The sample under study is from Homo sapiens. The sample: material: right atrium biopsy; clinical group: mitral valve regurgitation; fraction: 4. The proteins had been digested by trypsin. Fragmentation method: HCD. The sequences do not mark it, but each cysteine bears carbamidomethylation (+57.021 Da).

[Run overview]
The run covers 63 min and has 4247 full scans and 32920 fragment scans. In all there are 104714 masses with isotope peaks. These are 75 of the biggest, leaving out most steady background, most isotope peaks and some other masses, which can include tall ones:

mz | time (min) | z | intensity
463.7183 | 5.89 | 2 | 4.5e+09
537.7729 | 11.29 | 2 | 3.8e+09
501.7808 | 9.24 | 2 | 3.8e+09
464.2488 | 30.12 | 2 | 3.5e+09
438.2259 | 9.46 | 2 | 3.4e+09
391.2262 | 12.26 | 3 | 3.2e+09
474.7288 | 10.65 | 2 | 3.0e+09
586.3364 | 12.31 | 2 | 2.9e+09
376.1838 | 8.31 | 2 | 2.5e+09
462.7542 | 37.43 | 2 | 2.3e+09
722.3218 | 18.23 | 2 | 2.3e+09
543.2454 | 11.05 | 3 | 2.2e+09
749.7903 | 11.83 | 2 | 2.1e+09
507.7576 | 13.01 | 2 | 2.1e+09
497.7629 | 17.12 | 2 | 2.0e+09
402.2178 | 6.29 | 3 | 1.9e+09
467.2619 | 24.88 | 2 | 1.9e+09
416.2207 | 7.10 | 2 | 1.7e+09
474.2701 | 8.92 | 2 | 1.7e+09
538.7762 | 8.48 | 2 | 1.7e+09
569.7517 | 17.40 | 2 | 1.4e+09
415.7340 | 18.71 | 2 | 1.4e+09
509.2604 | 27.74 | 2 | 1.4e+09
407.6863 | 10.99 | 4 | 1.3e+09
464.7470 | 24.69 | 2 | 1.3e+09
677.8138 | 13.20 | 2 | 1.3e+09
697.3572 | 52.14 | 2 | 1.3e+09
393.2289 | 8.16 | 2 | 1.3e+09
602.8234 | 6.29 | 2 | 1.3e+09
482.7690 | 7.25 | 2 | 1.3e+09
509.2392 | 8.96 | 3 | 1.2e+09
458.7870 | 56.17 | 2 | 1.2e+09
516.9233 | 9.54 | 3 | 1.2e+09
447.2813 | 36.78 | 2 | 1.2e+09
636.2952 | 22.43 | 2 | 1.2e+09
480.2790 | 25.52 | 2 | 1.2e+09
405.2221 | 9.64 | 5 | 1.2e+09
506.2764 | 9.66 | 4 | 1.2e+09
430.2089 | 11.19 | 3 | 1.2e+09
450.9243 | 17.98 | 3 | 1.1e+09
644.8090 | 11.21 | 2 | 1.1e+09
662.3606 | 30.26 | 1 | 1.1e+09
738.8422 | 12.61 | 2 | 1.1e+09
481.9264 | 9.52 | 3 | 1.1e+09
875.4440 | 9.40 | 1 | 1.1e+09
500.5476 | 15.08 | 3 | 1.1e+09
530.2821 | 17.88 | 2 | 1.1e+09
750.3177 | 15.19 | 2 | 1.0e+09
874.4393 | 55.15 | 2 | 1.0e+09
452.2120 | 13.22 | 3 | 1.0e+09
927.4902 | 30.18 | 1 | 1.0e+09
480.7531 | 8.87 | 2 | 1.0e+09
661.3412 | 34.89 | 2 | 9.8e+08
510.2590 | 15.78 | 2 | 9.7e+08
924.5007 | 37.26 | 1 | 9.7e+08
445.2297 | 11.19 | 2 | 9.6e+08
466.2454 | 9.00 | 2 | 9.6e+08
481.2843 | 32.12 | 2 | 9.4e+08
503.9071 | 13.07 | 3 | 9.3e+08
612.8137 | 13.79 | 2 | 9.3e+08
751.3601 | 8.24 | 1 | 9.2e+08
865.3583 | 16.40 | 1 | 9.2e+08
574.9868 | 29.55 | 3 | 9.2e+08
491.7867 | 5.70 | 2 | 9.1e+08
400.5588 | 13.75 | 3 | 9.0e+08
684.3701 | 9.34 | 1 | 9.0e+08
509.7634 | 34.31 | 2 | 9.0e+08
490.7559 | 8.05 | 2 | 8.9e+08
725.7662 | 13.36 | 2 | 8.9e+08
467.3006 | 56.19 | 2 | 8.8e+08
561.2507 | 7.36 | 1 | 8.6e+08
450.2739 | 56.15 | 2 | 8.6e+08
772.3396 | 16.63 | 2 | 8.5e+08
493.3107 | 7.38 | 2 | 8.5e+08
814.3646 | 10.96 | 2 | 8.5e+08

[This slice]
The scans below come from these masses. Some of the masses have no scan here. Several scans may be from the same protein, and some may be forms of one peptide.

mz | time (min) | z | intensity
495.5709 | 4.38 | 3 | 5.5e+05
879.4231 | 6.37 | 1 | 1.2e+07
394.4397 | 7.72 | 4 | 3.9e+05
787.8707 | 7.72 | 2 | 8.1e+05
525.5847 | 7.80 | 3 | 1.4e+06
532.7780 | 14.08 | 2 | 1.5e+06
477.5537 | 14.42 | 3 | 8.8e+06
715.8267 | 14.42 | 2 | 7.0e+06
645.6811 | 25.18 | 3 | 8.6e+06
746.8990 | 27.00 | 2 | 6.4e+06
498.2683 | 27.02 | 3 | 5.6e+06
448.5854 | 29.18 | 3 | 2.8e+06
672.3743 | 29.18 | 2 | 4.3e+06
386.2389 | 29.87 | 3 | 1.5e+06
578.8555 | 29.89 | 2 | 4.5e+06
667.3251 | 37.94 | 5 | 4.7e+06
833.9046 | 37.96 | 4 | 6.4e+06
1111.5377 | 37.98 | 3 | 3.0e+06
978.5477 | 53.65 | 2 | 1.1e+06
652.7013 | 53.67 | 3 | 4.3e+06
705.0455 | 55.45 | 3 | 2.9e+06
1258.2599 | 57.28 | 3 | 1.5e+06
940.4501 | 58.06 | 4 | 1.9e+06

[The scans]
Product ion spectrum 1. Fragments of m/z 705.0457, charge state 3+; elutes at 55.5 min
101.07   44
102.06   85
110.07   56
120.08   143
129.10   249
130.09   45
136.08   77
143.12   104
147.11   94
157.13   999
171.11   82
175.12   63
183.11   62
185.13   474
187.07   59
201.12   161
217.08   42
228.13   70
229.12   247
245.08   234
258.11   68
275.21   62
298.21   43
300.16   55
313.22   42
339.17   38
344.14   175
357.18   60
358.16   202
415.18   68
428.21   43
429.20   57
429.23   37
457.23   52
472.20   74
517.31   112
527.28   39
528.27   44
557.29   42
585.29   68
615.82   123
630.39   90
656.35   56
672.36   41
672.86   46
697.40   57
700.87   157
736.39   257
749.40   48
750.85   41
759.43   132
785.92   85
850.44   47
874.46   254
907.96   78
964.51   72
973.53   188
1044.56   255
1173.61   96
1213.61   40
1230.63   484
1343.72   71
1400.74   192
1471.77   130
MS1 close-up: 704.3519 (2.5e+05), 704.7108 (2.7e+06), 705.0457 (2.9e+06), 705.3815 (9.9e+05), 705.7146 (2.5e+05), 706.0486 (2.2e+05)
Match: AILDEVAGLGEAVDELNQKK at M+1
Estimated confidence: near certain, 99%
Protein: Nesprin-1 (SYNE1, Q8NF91)
Marked peaks:
101.07   44 <immonium Q>
102.06   85 <immonium E>
110.07   56 <?>
120.08   143 <?>
129.10   249 <y1-H2O>
130.09   45 <y1-NH3>
136.08   77 <?>
143.12   104 <int(VA-CO)>
147.11   94 <y1>
157.13   999 <a2>
171.11   82 <int(VA)>
175.12   63 <?>
183.11   62 <?>
185.13   474 <b2>
187.07   59 <int(GE)>
201.12   161 <int(LD-CO)>
217.08   42 <int(DE-CO)>
228.13   70 <int(LN)>
229.12   247 <int(LD)>
245.08   234 <int(DE)>
258.11   68 <int(GEA)>
275.21   62 <y2>
298.21   43 <b3>
300.16   55 <int(EVA)>
313.22   42 <?>
339.17   38 <int(ELN-H2O)>
344.14   175 <int(DEV)>
357.18   60 <int(ELN)>
358.16   202 <int(LDE)>
415.18   68 <int(DEVA)>
428.21   43 <?>
429.20   57 <?>
429.23   37 <?>
457.23   52 <int(LDEV)>
472.20   74 <int(DELN)>
517.31   112 <y4>
527.28   39 <?>
528.27   44 <?>
557.29   42 <?>
585.29   68 <?>
615.82   123 <y11++>
630.39   90 <y5>
656.35   56 <?>
672.36   41 <y12++>
672.86   46 <y12++ iso1>
697.40   57 <?>
700.87   157 <y13++>
736.39   257 <y14++>
749.40   48 <?>
750.85   41 <?>
759.43   132 <y6>
785.92   85 <y15++>
850.44   47 <y16++>
874.46   254 <y7>
907.96   78 <y17++>
964.51   72 <y18++>
973.53   188 <y8>
1044.56   255 <y9>
1173.61   96 <y10>
1213.61   40 <y11-NH3>
1230.63   484 <y11>
1343.72   71 <y12>
1400.74   192 <y13>
1471.77   130 <y14>

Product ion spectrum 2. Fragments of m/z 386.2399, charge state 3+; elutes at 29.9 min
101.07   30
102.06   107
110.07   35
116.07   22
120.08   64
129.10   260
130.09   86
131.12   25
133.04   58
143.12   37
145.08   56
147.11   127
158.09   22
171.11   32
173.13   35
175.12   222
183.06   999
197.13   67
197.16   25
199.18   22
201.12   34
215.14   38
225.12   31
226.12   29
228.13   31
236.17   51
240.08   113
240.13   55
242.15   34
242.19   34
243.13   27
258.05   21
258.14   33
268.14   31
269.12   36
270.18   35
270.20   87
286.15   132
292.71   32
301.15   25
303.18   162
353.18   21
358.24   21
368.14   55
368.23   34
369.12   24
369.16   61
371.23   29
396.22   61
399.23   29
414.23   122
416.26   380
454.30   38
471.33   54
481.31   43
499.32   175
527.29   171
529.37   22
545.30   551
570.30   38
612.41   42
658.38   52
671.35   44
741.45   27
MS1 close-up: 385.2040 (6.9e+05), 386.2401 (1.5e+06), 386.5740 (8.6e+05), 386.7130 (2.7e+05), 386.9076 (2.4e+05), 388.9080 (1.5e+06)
Match: LKGSLLELQR
Estimated confidence: near certain, 98%
Protein: Nesprin-1 (SYNE1, Q8NF91)
Marked peaks:
101.07   30 <immonium Q>
102.06   107 <immonium E>
110.07   35 <?>
116.07   22 <?>
120.08   64 <?>
129.10   260 <?>
130.09   86 <?>
131.12   25 <?>
133.04   58 <?>
143.12   37 <?>
145.08   56 <?>
147.11   127 <?>
158.09   22 <y1-NH3>
171.11   32 <?>
173.13   35 <?>
175.12   222 <y1>
183.06   999 <?>
197.13   67 <?>
197.16   25 <?>
199.18   22 <?>
201.12   34 <?>
215.14   38 <?>
225.12   31 <?>
226.12   29 <?>
228.13   31 <?>
236.17   51 <?>
240.08   113 <?>
240.13   55 <int(GSL-H2O)>
242.15   34 <?>
242.19   34 <b2>
243.13   27 <?>
258.05   21 <?>
258.14   33 <int(GSL)>
268.14   31 <?>
269.12   36 <?>
270.18   35 <?>
270.20   87 <?>
286.15   132 <y2-NH3>
292.71   32 <?>
301.15   25 <?>
303.18   162 <y2>
353.18   21 <?>
358.24   21 <?>
368.14   55 <?>
368.23   34 <b4-H2O>
369.12   24 <?>
369.16   61 <?>
371.23   29 <b7++>
396.22   61 <?>
399.23   29 <y3-NH3>
414.23   122 <?>
416.26   380 <y3>
454.30   38 <?>
471.33   54 <a5>
481.31   43 <b5-H2O>
499.32   175 <b5>
527.29   171 <y4-H2O>
529.37   22 <?>
545.30   551 <y4>
570.30   38 <?>
612.41   42 <b6>
658.38   52 <y5>
671.35   44 <?>
741.45   27 <b7>

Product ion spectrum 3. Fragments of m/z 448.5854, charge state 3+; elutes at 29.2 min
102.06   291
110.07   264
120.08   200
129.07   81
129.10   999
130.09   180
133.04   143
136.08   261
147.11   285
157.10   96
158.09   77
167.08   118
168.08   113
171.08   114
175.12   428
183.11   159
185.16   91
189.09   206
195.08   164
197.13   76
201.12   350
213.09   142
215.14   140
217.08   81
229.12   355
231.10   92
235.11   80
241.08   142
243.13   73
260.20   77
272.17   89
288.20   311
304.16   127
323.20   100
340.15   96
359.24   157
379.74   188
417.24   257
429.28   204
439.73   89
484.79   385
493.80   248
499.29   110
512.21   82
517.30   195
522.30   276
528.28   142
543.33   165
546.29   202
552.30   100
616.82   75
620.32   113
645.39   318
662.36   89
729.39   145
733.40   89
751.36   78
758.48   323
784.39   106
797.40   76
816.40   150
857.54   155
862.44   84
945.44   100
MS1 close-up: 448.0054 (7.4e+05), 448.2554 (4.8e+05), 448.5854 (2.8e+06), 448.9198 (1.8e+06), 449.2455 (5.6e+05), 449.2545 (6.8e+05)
Match: EEVEVLKEQIK
Estimated confidence: near certain, 99%
Protein: TSC22 domain family protein 1 (TSC22D1, Q15714) (or a close relative)
Marked peaks:
102.06   291 <a1>
110.07   264 <?>
120.08   200 <?>
129.07   81 <?>
129.10   999 <y1-H2O>
130.09   180 <y1-NH3>
133.04   143 <?>
136.08   261 <?>
147.11   285 <y1>
157.10   96 <?>
158.09   77 <?>
167.08   118 <?>
168.08   113 <?>
171.08   114 <?>
175.12   428 <?>
183.11   159 <?>
185.16   91 <?>
189.09   206 <?>
195.08   164 <?>
197.13   76 <?>
201.12   350 <?>
213.09   142 <?>
215.14   140 <?>
217.08   81 <?>
229.12   355 <?>
231.10   92 <a2>
235.11   80 <?>
241.08   142 <b2-H2O>
243.13   73 <?>
260.20   77 <y2>
272.17   89 <?>
288.20   311 <?>
304.16   127 <?>
323.20   100 <y5++>
340.15   96 <b3-H2O>
359.24   157 <?>
379.74   188 <y6++>
417.24   257 <?>
429.28   204 <y7++>
439.73   89 <?>
484.79   385 <y8-H2O++>
493.80   248 <y8++>
499.29   110 <y4-H2O>
512.21   82 <?>
517.30   195 <y4>
522.30   276 <?>
528.28   142 <?>
543.33   165 <y9++>
546.29   202 <?>
552.30   100 <?>
616.82   75 <?>
620.32   113 <?>
645.39   318 <y5>
662.36   89 <?>
729.39   145 <?>
733.40   89 <?>
751.36   78 <?>
758.48   323 <y6>
784.39   106 <?>
797.40   76 <?>
816.40   150 <?>
857.54   155 <y7>
862.44   84 <?>
945.44   100 <?>

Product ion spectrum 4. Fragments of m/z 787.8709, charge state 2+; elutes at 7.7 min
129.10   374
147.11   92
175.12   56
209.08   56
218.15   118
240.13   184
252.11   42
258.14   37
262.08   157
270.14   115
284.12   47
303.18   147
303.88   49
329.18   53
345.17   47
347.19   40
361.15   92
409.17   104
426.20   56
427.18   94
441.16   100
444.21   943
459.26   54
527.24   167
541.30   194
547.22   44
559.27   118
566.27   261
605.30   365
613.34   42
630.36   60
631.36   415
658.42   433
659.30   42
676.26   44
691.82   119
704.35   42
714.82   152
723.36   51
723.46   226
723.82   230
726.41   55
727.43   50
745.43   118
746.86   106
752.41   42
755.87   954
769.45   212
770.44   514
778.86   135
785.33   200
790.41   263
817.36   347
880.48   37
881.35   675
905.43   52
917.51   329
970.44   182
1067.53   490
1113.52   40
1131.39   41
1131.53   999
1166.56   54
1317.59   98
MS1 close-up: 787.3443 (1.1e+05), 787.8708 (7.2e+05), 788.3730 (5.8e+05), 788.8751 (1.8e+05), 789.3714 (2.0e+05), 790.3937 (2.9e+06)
Match: KEADPEDGKPVM[Oxidation]DK
Estimated confidence: near certain, 99%
Protein: Calpastatin (CAST, P20810)
Marked peaks:
129.10   374 <y1-H2O>
147.11   92 <y1>
175.12   56 <?>
209.08   56 <?>
218.15   118 <?>
240.13   184 <b2-H2O>
252.11   42 <?>
258.14   37 <b2>
262.08   157 <?>
270.14   115 <?>
284.12   47 <int(ADP)>
303.18   147 <?>
303.88   49 <?>
329.18   53 <b3>
345.17   47 <y3-CH4SO>
347.19   40 <?>
361.15   92 <?>
409.17   104 <y3>
426.20   56 <b4-H2O>
427.18   94 <b4-NH3>
441.16   100 <?>
444.21   943 <b4>
459.26   54 <?>
527.24   167 <int(PEDGK)>
541.30   194 <y5-CH4SO>
547.22   44 <?>
559.27   118 <?>
566.27   261 <y10++>
605.30   365 <y5>
613.34   42 <?>
630.36   60 <?>
631.36   415 <?>
658.42   433 <?>
659.30   42 <y12++>
676.26   44 <?>
691.82   119 <y13-CH4SO++>
704.35   42 <?>
714.82   152 <b13++>
723.36   51 <?>
723.46   226 <?>
723.82   230 <y13++>
726.41   55 <y7-CH4SO>
727.43   50 <?>
745.43   118 <?>
746.86   106 <?>
752.41   42 <?>
755.87   954 <precursor-CH4SO++>
769.45   212 <?>
770.44   514 <?>
778.86   135 <precursor-H2O++>
785.33   200 <b7>
790.41   263 <y7>
817.36   347 <?>
880.48   37 <?>
881.35   675 <?>
905.43   52 <y8>
917.51   329 <?>
970.44   182 <b9>
1067.53   490 <y10-CH4SO>
1113.52   40 <y10-H2O>
1131.39   41 <?>
1131.53   999 <y10>
1166.56   54 <b11>
1317.59   98 <y12>

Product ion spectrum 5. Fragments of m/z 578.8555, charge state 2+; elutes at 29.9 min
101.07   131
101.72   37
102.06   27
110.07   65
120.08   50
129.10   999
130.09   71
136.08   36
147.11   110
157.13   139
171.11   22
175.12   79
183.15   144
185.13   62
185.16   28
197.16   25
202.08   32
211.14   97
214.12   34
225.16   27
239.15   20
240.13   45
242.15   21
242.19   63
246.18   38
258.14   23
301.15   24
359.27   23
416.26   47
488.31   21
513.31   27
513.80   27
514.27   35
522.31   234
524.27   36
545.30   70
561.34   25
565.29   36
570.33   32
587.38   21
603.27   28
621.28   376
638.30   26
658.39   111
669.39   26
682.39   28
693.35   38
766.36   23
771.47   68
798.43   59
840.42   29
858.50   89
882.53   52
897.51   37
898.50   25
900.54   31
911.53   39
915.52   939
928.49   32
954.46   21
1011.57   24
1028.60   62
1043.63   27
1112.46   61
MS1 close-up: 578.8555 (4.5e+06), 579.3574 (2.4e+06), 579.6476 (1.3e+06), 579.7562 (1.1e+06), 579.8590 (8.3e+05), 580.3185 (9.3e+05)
The same neutral mass as scan 2, in a different charge state and at about the same time. Recurring here: scan 2's b2, y1, y3, y4 and y5.
Match: LKGSLLELQR
Estimated confidence: near certain, 99%
Protein: Nesprin-1 (SYNE1, Q8NF91)
Marked peaks:
101.07   131 <immonium Q>
101.72   37 <?>
102.06   27 <immonium E>
110.07   65 <?>
120.08   50 <?>
129.10   999 <?>
130.09   71 <?>
136.08   36 <?>
147.11   110 <?>
157.13   139 <?>
171.11   22 <?>
175.12   79 <y1>
183.15   144 <?>
185.13   62 <?>
185.16   28 <?>
197.16   25 <?>
202.08   32 <?>
211.14   97 <?>
214.12   34 <?>
225.16   27 <b2-NH3>
239.15   20 <?>
240.13   45 <int(GSL-H2O)>
242.15   21 <?>
242.19   63 <b2>
246.18   38 <?>
258.14   23 <int(GSL)>
301.15   24 <?>
359.27   23 <?>
416.26   47 <y3>
488.31   21 <?>
513.31   27 <y9-H2O++>
513.80   27 <y9-NH3++>
514.27   35 <?>
522.31   234 <y9++>
524.27   36 <?>
545.30   70 <y4>
561.34   25 <?>
565.29   36 <?>
570.33   32 <?>
587.38   21 <?>
603.27   28 <?>
621.28   376 <?>
638.30   26 <?>
658.39   111 <y5>
669.39   26 <?>
682.39   28 <?>
693.35   38 <?>
766.36   23 <?>
771.47   68 <y6>
798.43   59 <?>
840.42   29 <?>
858.50   89 <y7>
882.53   52 <?>
897.51   37 <y8-H2O>
898.50   25 <y8-NH3>
900.54   31 <?>
911.53   39 <?>
915.52   939 <y8>
928.49   32 <?>
954.46   21 <?>
1011.57   24 <?>
1028.60   62 <?>
1043.63   27 <y9>
1112.46   61 <?>

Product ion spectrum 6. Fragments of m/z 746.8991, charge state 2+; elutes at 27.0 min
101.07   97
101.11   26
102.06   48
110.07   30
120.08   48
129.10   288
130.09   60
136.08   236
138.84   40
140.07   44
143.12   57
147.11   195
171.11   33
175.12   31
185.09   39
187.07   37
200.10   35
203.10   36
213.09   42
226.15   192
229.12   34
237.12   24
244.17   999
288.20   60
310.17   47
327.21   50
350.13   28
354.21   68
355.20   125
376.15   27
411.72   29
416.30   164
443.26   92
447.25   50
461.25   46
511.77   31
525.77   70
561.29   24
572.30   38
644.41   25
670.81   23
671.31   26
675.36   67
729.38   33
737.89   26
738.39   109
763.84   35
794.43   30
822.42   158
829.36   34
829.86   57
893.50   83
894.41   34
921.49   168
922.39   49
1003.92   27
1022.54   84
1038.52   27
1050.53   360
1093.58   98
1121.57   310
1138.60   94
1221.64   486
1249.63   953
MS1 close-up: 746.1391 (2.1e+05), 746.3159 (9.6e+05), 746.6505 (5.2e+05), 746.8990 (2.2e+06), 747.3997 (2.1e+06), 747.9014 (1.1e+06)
Match: GLRQGYFVEAQPK
Estimated confidence: near certain, 99%
Protein: Serum amyloid P-component (APCS, P02743)
Marked peaks:
101.07   97 <immonium Q>
101.11   26 <immonium K>
102.06   48 <immonium E>
110.07   30 <?>
120.08   48 <immonium F>
129.10   288 <y1-H2O>
130.09   60 <y1-NH3>
136.08   236 <immonium Y>
138.84   40 <?>
140.07   44 <?>
143.12   57 <a2>
147.11   195 <y1>
171.11   33 <b2>
175.12   31 <?>
185.09   39 <?>
187.07   37 <?>
200.10   35 <int(AQ)>
203.10   36 <?>
213.09   42 <?>
226.15   192 <y2-H2O>
229.12   34 <int(VE)>
237.12   24 <?>
244.17   999 <y2>
288.20   60 <?>
310.17   47 <?>
327.21   50 <b3>
350.13   28 <?>
354.21   68 <y3-H2O>
355.20   125 <y3-NH3>
376.15   27 <?>
411.72   29 <b7++>
416.30   164 <?>
443.26   92 <y4>
447.25   50 <?>
461.25   46 <b8++>
511.77   31 <?>
525.77   70 <b9++>
561.29   24 <b10++>
572.30   38 <y5>
644.41   25 <?>
670.81   23 <?>
671.31   26 <?>
675.36   67 <b6>
729.38   33 <?>
737.89   26 <precursor-H2O++>
738.39   109 <precursor-NH3++>
763.84   35 <?>
794.43   30 <a7>
822.42   158 <b7>
829.36   34 <?>
829.86   57 <?>
893.50   83 <a8>
894.41   34 <?>
921.49   168 <b8>
922.39   49 <?>
1003.92   27 <?>
1022.54   84 <a9>
1038.52   27 <y9>
1050.53   360 <b9>
1093.58   98 <a10>
1121.57   310 <b10>
1138.60   94 <?>
1221.64   486 <a11>
1249.63   953 <b11>

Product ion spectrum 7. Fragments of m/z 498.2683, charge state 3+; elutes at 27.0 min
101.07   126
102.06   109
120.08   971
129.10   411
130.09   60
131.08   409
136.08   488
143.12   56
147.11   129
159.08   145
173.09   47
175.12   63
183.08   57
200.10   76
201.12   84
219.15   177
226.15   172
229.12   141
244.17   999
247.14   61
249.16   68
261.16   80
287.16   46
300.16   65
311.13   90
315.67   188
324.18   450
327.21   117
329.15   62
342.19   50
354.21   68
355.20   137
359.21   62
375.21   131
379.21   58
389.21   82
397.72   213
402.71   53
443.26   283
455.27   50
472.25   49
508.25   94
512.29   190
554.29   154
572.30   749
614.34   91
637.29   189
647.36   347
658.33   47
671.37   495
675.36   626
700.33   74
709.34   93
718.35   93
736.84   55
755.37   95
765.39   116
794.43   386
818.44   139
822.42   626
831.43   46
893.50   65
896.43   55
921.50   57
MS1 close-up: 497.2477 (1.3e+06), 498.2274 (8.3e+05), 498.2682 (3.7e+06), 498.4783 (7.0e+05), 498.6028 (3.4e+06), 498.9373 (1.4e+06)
Same neutral mass as scan 6, at another charge and at about the same time. The peaks in common include scan 6's b3, b6, b7, b8, y1, y2, y4 and y5.
Match: GLRQGYFVEAQPK
Estimated confidence: near certain, 99%
Protein: Serum amyloid P-component (APCS, P02743)
Marked peaks:
101.07   126 <immonium Q>
102.06   109 <immonium E>
120.08   971 <immonium F>
129.10   411 <y1-H2O>
130.09   60 <y1-NH3>
131.08   409 <?>
136.08   488 <immonium Y>
143.12   56 <a2>
147.11   129 <y1>
159.08   145 <?>
173.09   47 <?>
175.12   63 <?>
183.08   57 <?>
200.10   76 <int(AQ)>
201.12   84 <int(VE-CO)>
219.15   177 <int(FV-CO)>
226.15   172 <y2-H2O>
229.12   141 <int(VE)>
244.17   999 <y2>
247.14   61 <int(FV)>
249.16   68 <?>
261.16   80 <?>
287.16   46 <?>
300.16   65 <int(VEA)>
311.13   90 <int(EAQ-H2O)>
315.67   188 <?>
324.18   450 <?>
327.21   117 <b3>
329.15   62 <int(EAQ)>
342.19   50 <int(RQG)>
354.21   68 <y3-H2O>
355.20   137 <y3-NH3>
359.21   62 <?>
375.21   131 <?>
379.21   58 <?>
389.21   82 <?>
397.72   213 <?>
402.71   53 <b7-H2O++>
443.26   283 <y4>
455.27   50 <b4>
472.25   49 <?>
508.25   94 <?>
512.29   190 <b5>
554.29   154 <y5-H2O>
572.30   749 <y5>
614.34   91 <?>
637.29   189 <?>
647.36   347 <a6>
658.33   47 <b6-NH3>
671.37   495 <y6>
675.36   626 <b6>
700.33   74 <?>
709.34   93 <?>
718.35   93 <?>
736.84   55 <?>
755.37   95 <?>
765.39   116 <?>
794.43   386 <a7>
818.44   139 <y7>
822.42   626 <b7>
831.43   46 <?>
893.50   65 <a8>
896.43   55 <?>
921.50   57 <b8>

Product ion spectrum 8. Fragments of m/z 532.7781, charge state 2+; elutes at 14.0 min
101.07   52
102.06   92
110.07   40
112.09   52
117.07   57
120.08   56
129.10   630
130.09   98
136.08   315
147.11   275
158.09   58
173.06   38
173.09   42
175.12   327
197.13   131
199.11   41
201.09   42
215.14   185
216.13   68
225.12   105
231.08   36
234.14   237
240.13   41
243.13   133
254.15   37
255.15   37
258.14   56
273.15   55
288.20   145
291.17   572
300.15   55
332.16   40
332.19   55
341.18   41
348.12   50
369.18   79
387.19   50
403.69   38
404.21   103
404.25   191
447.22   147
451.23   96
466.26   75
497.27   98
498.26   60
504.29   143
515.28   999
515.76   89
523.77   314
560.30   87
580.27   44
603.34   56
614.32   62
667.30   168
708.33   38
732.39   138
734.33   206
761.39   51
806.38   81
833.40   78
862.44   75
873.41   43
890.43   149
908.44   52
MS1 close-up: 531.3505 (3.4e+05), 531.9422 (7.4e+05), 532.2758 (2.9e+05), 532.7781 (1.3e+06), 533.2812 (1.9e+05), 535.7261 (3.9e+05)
Match: QLRSEFER
Estimated confidence: near certain, 98%
Protein: Plectin (PLEC, Q15149)
Marked peaks:
101.07   52 <a1>
102.06   92 <immonium E>
110.07   40 <?>
112.09   52 <immonium R-NH3>
117.07   57 <?>
120.08   56 <immonium F>
129.10   630 <?>
130.09   98 <?>
136.08   315 <?>
147.11   275 <?>
158.09   58 <y1-NH3>
173.06   38 <?>
173.09   42 <?>
175.12   327 <y1>
197.13   131 <?>
199.11   41 <?>
201.09   42 <?>
215.14   185 <?>
216.13   68 <?>
225.12   105 <b2-NH3>
231.08   36 <?>
234.14   237 <?>
240.13   41 <?>
243.13   133 <?>
254.15   37 <?>
255.15   37 <?>
258.14   56 <?>
273.15   55 <?>
288.20   145 <?>
291.17   572 <?>
300.15   55 <?>
332.16   40 <?>
332.19   55 <?>
341.18   41 <?>
348.12   50 <?>
369.18   79 <?>
387.19   50 <?>
403.69   38 <y6-NH3++>
404.21   103 <?>
404.25   191 <?>
447.22   147 <?>
451.23   96 <y3>
466.26   75 <?>
497.27   98 <?>
498.26   60 <?>
504.29   143 <?>
515.28   999 <?>
515.76   89 <?>
523.77   314 <precursor-H2O++>
560.30   87 <?>
580.27   44 <y4>
603.34   56 <?>
614.32   62 <b5>
667.30   168 <y5>
708.33   38 <?>
732.39   138 <?>
734.33   206 <?>
761.39   51 <b6>
806.38   81 <y6-NH3>
833.40   78 <?>
862.44   75 <a7>
873.41   43 <b7-NH3>
890.43   149 <b7>
908.44   52 <?>

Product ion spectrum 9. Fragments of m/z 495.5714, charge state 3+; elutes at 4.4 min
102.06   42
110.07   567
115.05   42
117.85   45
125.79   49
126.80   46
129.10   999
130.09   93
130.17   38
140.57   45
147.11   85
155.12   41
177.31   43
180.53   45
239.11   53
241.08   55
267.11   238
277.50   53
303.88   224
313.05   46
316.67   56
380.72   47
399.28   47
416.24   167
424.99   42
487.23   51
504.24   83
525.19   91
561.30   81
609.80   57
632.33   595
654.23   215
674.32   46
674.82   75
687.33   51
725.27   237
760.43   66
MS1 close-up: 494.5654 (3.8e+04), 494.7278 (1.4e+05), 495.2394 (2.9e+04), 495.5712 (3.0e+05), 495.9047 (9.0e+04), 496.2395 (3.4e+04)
Match: HEEEEAKAEREK
Estimated confidence: near certain, 99%
Protein: Proteasome subunit alpha type-4 (PSMA4, P25789)
Marked peaks:
102.06   42 <immonium E>
110.07   567 <immonium H>
115.05   42 <?>
117.85   45 <?>
125.79   49 <?>
126.80   46 <?>
129.10   999 <y1-H2O>
130.09   93 <y1-NH3>
130.17   38 <?>
140.57   45 <?>
147.11   85 <y1>
155.12   41 <?>
177.31   43 <?>
180.53   45 <?>
239.11   53 <a2>
241.08   55 <?>
267.11   238 <b2>
277.50   53 <?>
303.88   224 <?>
313.05   46 <?>
316.67   56 <y5++>
380.72   47 <y6++>
399.28   47 <?>
416.24   167 <y7++>
424.99   42 <?>
487.23   51 <?>
504.24   83 <?>
525.19   91 <b4>
561.30   81 <y4>
609.80   57 <y10++>
632.33   595 <y5>
654.23   215 <b5>
674.32   46 <y11++>
674.82   75 <y11++ iso1>
687.33   51 <?>
725.27   237 <b6>
760.43   66 <y6>

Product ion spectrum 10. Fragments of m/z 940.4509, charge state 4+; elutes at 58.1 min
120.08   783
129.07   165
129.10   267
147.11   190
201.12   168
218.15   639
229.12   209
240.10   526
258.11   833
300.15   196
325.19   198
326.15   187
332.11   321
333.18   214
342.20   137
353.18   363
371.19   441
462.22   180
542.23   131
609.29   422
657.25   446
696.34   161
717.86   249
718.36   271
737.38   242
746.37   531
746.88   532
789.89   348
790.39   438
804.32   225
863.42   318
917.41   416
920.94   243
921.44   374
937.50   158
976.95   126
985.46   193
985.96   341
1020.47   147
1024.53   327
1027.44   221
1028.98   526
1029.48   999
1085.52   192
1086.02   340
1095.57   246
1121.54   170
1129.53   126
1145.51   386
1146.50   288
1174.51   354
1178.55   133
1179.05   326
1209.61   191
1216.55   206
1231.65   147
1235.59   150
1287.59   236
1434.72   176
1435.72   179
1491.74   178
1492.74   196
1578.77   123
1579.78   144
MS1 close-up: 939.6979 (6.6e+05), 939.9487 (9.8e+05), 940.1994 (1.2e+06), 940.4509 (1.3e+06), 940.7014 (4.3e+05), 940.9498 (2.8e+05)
Match: EQLPPMSEDFLLDALSEDFSGPQNASSLKFEDAK at M+3
Estimated confidence: near certain, 99%
Protein: Calpastatin (CAST, P20810)
Marked peaks:
120.08   783 <immonium F>
129.07   165 <?>
129.10   267 <y1-H2O>
147.11   190 <y1>
201.12   168 <y2-NH3>
218.15   639 <y2>
229.12   209 <int(LD)>
240.10   526 <b2-H2O>
258.11   833 <b2>
300.15   196 <int(LDA)>
325.19   198 <?>
326.15   187 <int(PPM)>
332.11   321 <int(SED)>
333.18   214 <y3>
342.20   137 <int(LLD)>
353.18   363 <b3-H2O>
371.19   441 <b3>
462.22   180 <y4>
542.23   131 <int(PPMSE)>
609.29   422 <y5>
657.25   446 <int(PPMSED)>
696.34   161 <b6>
717.86   249 <y13++>
718.36   271 <y13++ iso1>
737.38   242 <y6>
746.37   531 <y14++>
746.88   532 <y14++ iso1>
789.89   348 <y15++>
790.39   438 <y15++ iso1>
804.32   225 <?>
863.42   318 <y16++>
917.41   416 <?>
920.94   243 <y17++>
921.44   374 <y17++ iso1>
937.50   158 <y8>
976.95   126 <y18-NH3++>
985.46   193 <y18++>
985.96   341 <y18++ iso1>
1020.47   147 <y19-NH3++>
1024.53   327 <y9>
1027.44   221 <b9>
1028.98   526 <y19++>
1029.48   999 <y19++ iso1>
1085.52   192 <y20++>
1086.02   340 <y20++ iso1>
1095.57   246 <y10>
1121.54   170 <?>
1129.53   126 <?>
1145.51   386 <?>
1146.50   288 <?>
1174.51   354 <b10>
1178.55   133 <y22++>
1179.05   326 <y22++ iso1>
1209.61   191 <y11>
1216.55   206 <?>
1231.65   147 <?>
1235.59   150 <?>
1287.59   236 <b11>
1434.72   176 <y13>
1435.72   179 <y13 iso1>
1491.74   178 <y14>
1492.74   196 <y14 iso1>
1578.77   123 <y15>
1579.78   144 <y15 iso1>

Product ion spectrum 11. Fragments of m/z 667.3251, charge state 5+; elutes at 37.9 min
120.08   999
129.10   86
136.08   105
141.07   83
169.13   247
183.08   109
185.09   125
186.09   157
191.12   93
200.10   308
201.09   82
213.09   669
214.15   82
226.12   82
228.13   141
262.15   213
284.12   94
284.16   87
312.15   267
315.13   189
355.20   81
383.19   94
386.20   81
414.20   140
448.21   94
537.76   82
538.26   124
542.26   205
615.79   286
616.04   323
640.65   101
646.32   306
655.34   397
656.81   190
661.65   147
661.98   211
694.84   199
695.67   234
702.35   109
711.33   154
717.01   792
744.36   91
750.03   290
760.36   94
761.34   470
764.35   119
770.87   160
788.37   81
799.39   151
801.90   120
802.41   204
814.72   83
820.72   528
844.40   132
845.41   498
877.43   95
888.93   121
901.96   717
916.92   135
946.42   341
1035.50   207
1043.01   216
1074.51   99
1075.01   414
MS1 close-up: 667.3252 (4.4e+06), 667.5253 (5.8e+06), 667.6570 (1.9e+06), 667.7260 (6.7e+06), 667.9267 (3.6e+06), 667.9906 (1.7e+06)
Match: GGAEVQIFAPDVPQM[Oxidation]HVIDHTKGQPSEGESR
Estimated confidence: near certain, 99%
Protein: Glutamine amidotransferase-like class 1 domain-containing protein 3, mitochondrial (GATD3, P0DPI2)
Marked peaks:
120.08   999 <immonium F>
129.10   86 <?>
136.08   105 <?>
141.07   83 <?>
169.13   247 <?>
183.08   109 <int(AE-H2O)>
185.09   125 <int(PS)>
186.09   157 <b3>
191.12   93 <?>
200.10   308 <?>
201.09   82 <int(AE)>
213.09   669 <int(PD)>
214.15   82 <?>
226.12   82 <int(PQ)>
228.13   141 <int(VQ)>
262.15   213 <y2>
284.12   94 <int(APD)>
284.16   87 <?>
312.15   267 <int(PDV)>
315.13   189 <b4>
355.20   81 <?>
383.19   94 <int(APDV)>
386.20   81 <a5>
414.20   140 <b5>
448.21   94 <y4>
537.76   82 <y10++>
538.26   124 <?>
542.26   205 <b6>
615.79   286 <?>
616.04   323 <?>
640.65   101 <?>
646.32   306 <?>
655.34   397 <b7>
656.81   190 <y12++>
661.65   147 <?>
661.98   211 <?>
694.84   199 <?>
695.67   234 <?>
702.35   109 <?>
711.33   154 <?>
717.01   792 <y19+++>
744.36   91 <?>
750.03   290 <y20+++>
760.36   94 <?>
761.34   470 <y7>
764.35   119 <?>
770.87   160 <y14++>
788.37   81 <y21+++>
799.39   151 <?>
801.90   120 <?>
802.41   204 <b8>
814.72   83 <?>
820.72   528 <y22+++>
844.40   132 <y23+++>
845.41   498 <?>
877.43   95 <?>
888.93   121 <y16++>
901.96   717 <?>
916.92   135 <?>
946.42   341 <y9>
1035.50   207 <?>
1043.01   216 <y19-CH4SO++>
1074.51   99 <y10>
1075.01   414 <y19++>

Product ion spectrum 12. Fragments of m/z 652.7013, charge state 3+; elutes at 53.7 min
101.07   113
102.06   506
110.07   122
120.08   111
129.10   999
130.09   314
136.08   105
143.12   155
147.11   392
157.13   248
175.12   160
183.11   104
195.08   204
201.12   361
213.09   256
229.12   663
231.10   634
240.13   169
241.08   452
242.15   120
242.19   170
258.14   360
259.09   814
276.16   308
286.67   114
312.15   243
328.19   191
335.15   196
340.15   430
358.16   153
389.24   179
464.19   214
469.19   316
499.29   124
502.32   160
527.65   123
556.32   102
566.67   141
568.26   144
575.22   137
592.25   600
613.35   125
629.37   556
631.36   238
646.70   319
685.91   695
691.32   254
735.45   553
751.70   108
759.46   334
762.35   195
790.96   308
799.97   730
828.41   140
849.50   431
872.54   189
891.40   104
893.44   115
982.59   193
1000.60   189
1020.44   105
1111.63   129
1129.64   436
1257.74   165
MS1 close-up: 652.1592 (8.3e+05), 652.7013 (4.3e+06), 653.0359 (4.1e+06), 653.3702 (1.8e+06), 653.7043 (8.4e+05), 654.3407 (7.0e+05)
Compared with scan 3, the neutral mass is about 612.35 Da heavier. Shared peaks include that scan's y1. Shifted by that mass, divided by the ion's charge: that scan's y2 to 872.54 (y7 here), y4 to 1129.64 (y9 here), y5 to 1257.74 (y10 here), y5++ to 629.37 (y10++ here), y6++ to 685.91 (y11++ here).
Match: EEVEVLKEQIKELIEK
Estimated confidence: near certain, 99%
Protein: TSC22 domain family protein 1 (TSC22D1, Q15714)
Marked peaks:
101.07   113 <immonium Q>
102.06   506 <a1>
110.07   122 <?>
120.08   111 <?>
129.10   999 <y1-H2O>
130.09   314 <y1-NH3>
136.08   105 <?>
143.12   155 <?>
147.11   392 <y1>
157.13   248 <?>
175.12   160 <?>
183.11   104 <?>
195.08   204 <?>
201.12   361 <int(EV-CO)>
213.09   256 <?>
229.12   663 <int(EV)>
231.10   634 <a2>
240.13   169 <?>
241.08   452 <b2-H2O>
242.15   120 <int(QI)>
242.19   170 <int(LK)>
258.14   360 <y2-H2O>
259.09   814 <b2>
276.16   308 <y2>
286.67   114 <?>
312.15   243 <?>
328.19   191 <int(VEV)>
335.15   196 <?>
340.15   430 <b3-H2O>
358.16   153 <b3>
389.24   179 <y3>
464.19   214 <?>
469.19   316 <b4-H2O>
499.29   124 <int(LKEQ)>
502.32   160 <y4>
527.65   123 <?>
556.32   102 <y9-H2O++>
566.67   141 <y14+++>
568.26   144 <b5-H2O>
575.22   137 <?>
592.25   600 <?>
613.35   125 <y5-H2O>
629.37   556 <y10++>
631.36   238 <y5>
646.70   319 <precursor-H2O+++>
685.91   695 <y11++>
691.32   254 <?>
735.45   553 <y12++>
751.70   108 <?>
759.46   334 <y6>
762.35   195 <?>
790.96   308 <y13-H2O++>
799.97   730 <y13++>
828.41   140 <?>
849.50   431 <y14++>
872.54   189 <y7>
891.40   104 <?>
893.44   115 <?>
982.59   193 <y8-H2O>
1000.60   189 <y8>
1020.44   105 <?>
1111.63   129 <y9-H2O>
1129.64   436 <y9>
1257.74   165 <y10>
Likely interfering peptide: KKMDADLSQLQTEVEEAVQECR/4 at m/z 652.57, with y1 175.12, y2 335.15, y3 464.19, y4 592.25, y5 691.32, y6 762.35, y7 891.40, y8 1020.44

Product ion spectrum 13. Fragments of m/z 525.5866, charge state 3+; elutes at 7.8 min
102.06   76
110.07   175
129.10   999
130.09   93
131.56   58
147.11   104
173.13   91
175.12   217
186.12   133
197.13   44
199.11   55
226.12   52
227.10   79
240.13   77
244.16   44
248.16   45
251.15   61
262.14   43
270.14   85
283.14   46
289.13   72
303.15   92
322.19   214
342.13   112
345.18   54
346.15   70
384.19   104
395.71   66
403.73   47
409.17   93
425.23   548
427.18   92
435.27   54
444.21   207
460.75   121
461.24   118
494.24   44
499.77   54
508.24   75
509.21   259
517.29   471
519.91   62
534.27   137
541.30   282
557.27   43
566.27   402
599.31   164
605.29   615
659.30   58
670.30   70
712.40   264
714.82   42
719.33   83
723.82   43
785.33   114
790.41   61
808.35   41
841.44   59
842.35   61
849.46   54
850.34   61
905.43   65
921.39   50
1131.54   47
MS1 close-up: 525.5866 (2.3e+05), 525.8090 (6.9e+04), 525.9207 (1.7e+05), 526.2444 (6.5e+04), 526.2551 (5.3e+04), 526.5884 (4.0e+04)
Same neutral mass as scan 4, at another charge and at about the same time. Shared peaks include that scan's y3, y5, y7, y8, y10, y10++, y12++ and y13++.
Match: KEADPEDGKPVM[Oxidation]DK
Estimated confidence: very likely, 90%
Protein: Calpastatin (CAST, P20810)
Marked peaks:
102.06   76 <immonium E>
110.07   175 <?>
129.10   999 <y1-H2O>
130.09   93 <y1-NH3>
131.56   58 <?>
147.11   104 <y1>
173.13   91 <?>
175.12   217 <?>
186.12   133 <?>
197.13   44 <?>
199.11   55 <?>
226.12   52 <?>
227.10   79 <?>
240.13   77 <b2-H2O>
244.16   44 <?>
248.16   45 <?>
251.15   61 <?>
262.14   43 <y2>
270.14   85 <?>
283.14   46 <?>
289.13   72 <?>
303.15   92 <y5++>
322.19   214 <?>
342.13   112 <int(DPE)>
345.18   54 <y3-CH4SO>
346.15   70 <?>
384.19   104 <?>
395.71   66 <y7++>
403.73   47 <?>
409.17   93 <y3>
425.23   548 <?>
427.18   92 <b4-NH3>
435.27   54 <?>
444.21   207 <b4>
460.75   121 <?>
461.24   118 <?>
494.24   44 <?>
499.77   54 <?>
508.24   75 <?>
509.21   259 <?>
517.29   471 <?>
519.91   62 <precursor-NH3+++>
534.27   137 <y10-CH4SO++>
541.30   282 <y5-CH4SO>
557.27   43 <y10-H2O++>
566.27   402 <y10++>
599.31   164 <?>
605.29   615 <y5>
659.30   58 <y12++>
670.30   70 <b6>
712.40   264 <?>
714.82   42 <b13++>
719.33   83 <?>
723.82   43 <y13++>
785.33   114 <b7>
790.41   61 <y7>
808.35   41 <?>
841.44   59 <y8-CH4SO>
842.35   61 <b8>
849.46   54 <?>
850.34   61 <?>
905.43   65 <y8>
921.39   50 <?>
1131.54   47 <y10>

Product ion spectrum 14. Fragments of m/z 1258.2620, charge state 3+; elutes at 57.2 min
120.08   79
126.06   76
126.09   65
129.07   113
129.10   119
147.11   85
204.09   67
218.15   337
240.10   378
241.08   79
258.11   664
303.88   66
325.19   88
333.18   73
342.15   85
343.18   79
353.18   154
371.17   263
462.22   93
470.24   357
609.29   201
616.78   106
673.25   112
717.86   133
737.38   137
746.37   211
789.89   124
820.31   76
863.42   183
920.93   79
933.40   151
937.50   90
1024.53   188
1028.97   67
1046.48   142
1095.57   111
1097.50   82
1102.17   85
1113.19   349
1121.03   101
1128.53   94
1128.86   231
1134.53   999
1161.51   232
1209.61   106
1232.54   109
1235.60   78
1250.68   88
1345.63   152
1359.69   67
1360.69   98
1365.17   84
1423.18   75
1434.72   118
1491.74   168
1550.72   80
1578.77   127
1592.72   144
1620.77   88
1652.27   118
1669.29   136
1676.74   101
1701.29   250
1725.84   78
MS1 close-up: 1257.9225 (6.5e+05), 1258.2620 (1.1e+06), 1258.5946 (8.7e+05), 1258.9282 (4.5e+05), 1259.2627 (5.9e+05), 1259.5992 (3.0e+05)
Match: EQLPPM[Oxidation]SEDFLLDALSEDFSGPQNASSLKFEDAK at M+1
Estimated confidence: very likely, 90%
Protein: Calpastatin (CAST, P20810)
Marked peaks:
120.08   79 <immonium F>
126.06   76 <?>
126.09   65 <?>
129.07   113 <?>
129.10   119 <y1-H2O>
147.11   85 <y1>
204.09   67 <?>
218.15   337 <y2>
240.10   378 <b2-H2O>
241.08   79 <b2-NH3>
258.11   664 <b2>
303.88   66 <?>
325.19   88 <?>
333.18   73 <y3>
342.15   85 <int(PPM[Oxidation])>
343.18   79 <?>
353.18   154 <b3-H2O>
371.17   263 <?>
462.22   93 <y4>
470.24   357 <?>
609.29   201 <y5>
616.78   106 <?>
673.25   112 <int(PPM[Oxidation]SED)>
717.86   133 <y13++>
737.38   137 <y6>
746.37   211 <y14++>
789.89   124 <y15++>
820.31   76 <?>
863.42   183 <y16++>
920.93   79 <y17++>
933.40   151 <?>
937.50   90 <y8>
1024.53   188 <y9>
1028.97   67 <y19++>
1046.48   142 <?>
1095.57   111 <y10>
1097.50   82 <?>
1102.17   85 <?>
1113.19   349 <?>
1121.03   101 <y21++>
1128.53   94 <?>
1128.86   231 <?>
1134.53   999 <y31+++>
1161.51   232 <?>
1209.61   106 <y11>
1232.54   109 <?>
1235.60   78 <?>
1250.68   88 <?>
1345.63   152 <?>
1359.69   67 <?>
1360.69   98 <?>
1365.17   84 <y25++>
1423.18   75 <?>
1434.72   118 <y13>
1491.74   168 <y14>
1550.72   80 <?>
1578.77   127 <y15>
1592.72   144 <?>
1620.77   88 <?>
1652.27   118 <?>
1669.29   136 <y31-CH4SO++>
1676.74   101 <?>
1701.29   250 <y31++>
1725.84   78 <y16>

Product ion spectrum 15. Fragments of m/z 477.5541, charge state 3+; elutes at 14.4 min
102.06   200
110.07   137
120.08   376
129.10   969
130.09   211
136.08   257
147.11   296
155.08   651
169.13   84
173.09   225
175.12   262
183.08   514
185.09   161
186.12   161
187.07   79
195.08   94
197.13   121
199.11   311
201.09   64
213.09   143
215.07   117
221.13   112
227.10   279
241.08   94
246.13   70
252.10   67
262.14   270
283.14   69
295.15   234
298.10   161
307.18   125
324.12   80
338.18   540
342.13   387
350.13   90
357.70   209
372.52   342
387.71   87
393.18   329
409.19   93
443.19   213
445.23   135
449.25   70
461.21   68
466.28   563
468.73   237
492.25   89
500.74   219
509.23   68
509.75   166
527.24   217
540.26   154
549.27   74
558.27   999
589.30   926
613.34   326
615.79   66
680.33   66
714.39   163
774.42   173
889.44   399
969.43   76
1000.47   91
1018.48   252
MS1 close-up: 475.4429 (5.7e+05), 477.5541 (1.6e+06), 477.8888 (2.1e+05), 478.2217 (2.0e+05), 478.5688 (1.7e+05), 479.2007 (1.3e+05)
Match: EADPEDGKPVMDK
Estimated confidence: near certain, 99%
Protein: Calpastatin (CAST, P20810)
Marked peaks:
102.06   200 <a1>
110.07   137 <?>
120.08   376 <?>
129.10   969 <y1-H2O>
130.09   211 <y1-NH3>
136.08   257 <?>
147.11   296 <y1>
155.08   651 <?>
169.13   84 <int(PV-CO)>
173.09   225 <a2>
175.12   262 <?>
183.08   514 <b2-H2O>
185.09   161 <int(DP-CO)>
186.12   161 <int(GK)>
187.07   79 <int(AD)>
195.08   94 <?>
197.13   121 <int(PV)>
199.11   311 <int(PE-CO)>
201.09   64 <b2>
213.09   143 <int(DP)>
215.07   117 <?>
221.13   112 <?>
227.10   279 <int(PE)>
241.08   94 <?>
246.13   70 <?>
252.10   67 <?>
262.14   270 <y2>
283.14   69 <?>
295.15   234 <y5++>
298.10   161 <b3-H2O>
307.18   125 <?>
324.12   80 <int(DPE-H2O)>
338.18   540 <?>
342.13   387 <int(DPE)>
350.13   90 <?>
357.70   209 <?>
372.52   342 <y10+++>
387.71   87 <y7++>
393.18   329 <y3>
409.19   93 <?>
443.19   213 <int(PVMD)>
445.23   135 <y8++>
449.25   70 <?>
461.21   68 <?>
466.28   563 <?>
468.73   237 <?>
492.25   89 <y4>
500.74   219 <y9-H2O++>
509.23   68 <?>
509.75   166 <y9++>
527.24   217 <int(PEDGK)>
540.26   154 <?>
549.27   74 <y10-H2O++>
558.27   999 <y10++>
589.30   926 <y5>
613.34   326 <?>
615.79   66 <y11++>
680.33   66 <?>
714.39   163 <?>
774.42   173 <y7>
889.44   399 <y8>
969.43   76 <?>
1000.47   91 <y9-H2O>
1018.48   252 <y9>

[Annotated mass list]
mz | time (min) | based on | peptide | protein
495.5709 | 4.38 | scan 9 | HEEEEAKAEREK | PSMA4
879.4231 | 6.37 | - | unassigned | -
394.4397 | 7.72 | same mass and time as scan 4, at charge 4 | KEADPEDGKPVM[Oxidation]DK | CAST
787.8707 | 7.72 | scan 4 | KEADPEDGKPVM[Oxidation]DK | CAST
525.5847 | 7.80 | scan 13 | KEADPEDGKPVM[Oxidation]DK | CAST
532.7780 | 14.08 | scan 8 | QLRSEFER | PLEC
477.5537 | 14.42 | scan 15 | EADPEDGKPVMDK | CAST
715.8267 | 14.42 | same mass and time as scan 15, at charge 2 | EADPEDGKPVMDK | CAST
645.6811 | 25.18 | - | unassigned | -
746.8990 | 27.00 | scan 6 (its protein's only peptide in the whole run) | GLRQGYFVEAQPK | APCS (rests on one peptide)
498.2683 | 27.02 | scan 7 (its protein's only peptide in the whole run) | GLRQGYFVEAQPK | APCS (rests on one peptide)
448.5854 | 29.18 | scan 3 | EEVEVLKEQIK | TSC22D1 (or a close relative)
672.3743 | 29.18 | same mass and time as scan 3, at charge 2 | EEVEVLKEQIK | TSC22D1 (or a close relative)
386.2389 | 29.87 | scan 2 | LKGSLLELQR | SYNE1
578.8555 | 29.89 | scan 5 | LKGSLLELQR | SYNE1
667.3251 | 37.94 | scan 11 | GGAEVQIFAPDVPQM[Oxidation]HVIDHTKGQPSEGESR | GATD3
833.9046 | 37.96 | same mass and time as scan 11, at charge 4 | GGAEVQIFAPDVPQM[Oxidation]HVIDHTKGQPSEGESR | GATD3
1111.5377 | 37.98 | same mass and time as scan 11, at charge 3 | GGAEVQIFAPDVPQM[Oxidation]HVIDHTKGQPSEGESR | GATD3
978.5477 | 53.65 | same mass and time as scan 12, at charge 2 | EEVEVLKEQIKELIEK | TSC22D1
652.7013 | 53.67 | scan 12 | EEVEVLKEQIKELIEK | TSC22D1
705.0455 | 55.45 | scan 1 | AILDEVAGLGEAVDELNQKK at M+1 | SYNE1
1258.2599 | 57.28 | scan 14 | EQLPPM[Oxidation]SEDFLLDALSEDFSGPQNASSLKFEDAK at M+1 | CAST
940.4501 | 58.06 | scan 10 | EQLPPMSEDFLLDALSEDFSGPQNASSLKFEDAK at M+3 | CAST

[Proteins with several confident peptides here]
- Scans 1, 2 and 5: 2 peptides of Nesprin-1 (SYNE1, Q8NF91). These scans cover residues 4718-4737 and 6172-6181 of its 8797 residues.
- Scans 3 and 12: 2 peptides of TSC22 domain family protein 1 (TSC22D1, Q15714). These scans cover residues 1001-1016 of its 1073 residues. 1 of the peptides could also come from a close relative.
- Scans 4, 10, 13, 14 and 15: 3 peptides of Calpastatin (CAST, P20810). These scans cover residues 444-457 and 501-534 of its 708 residues.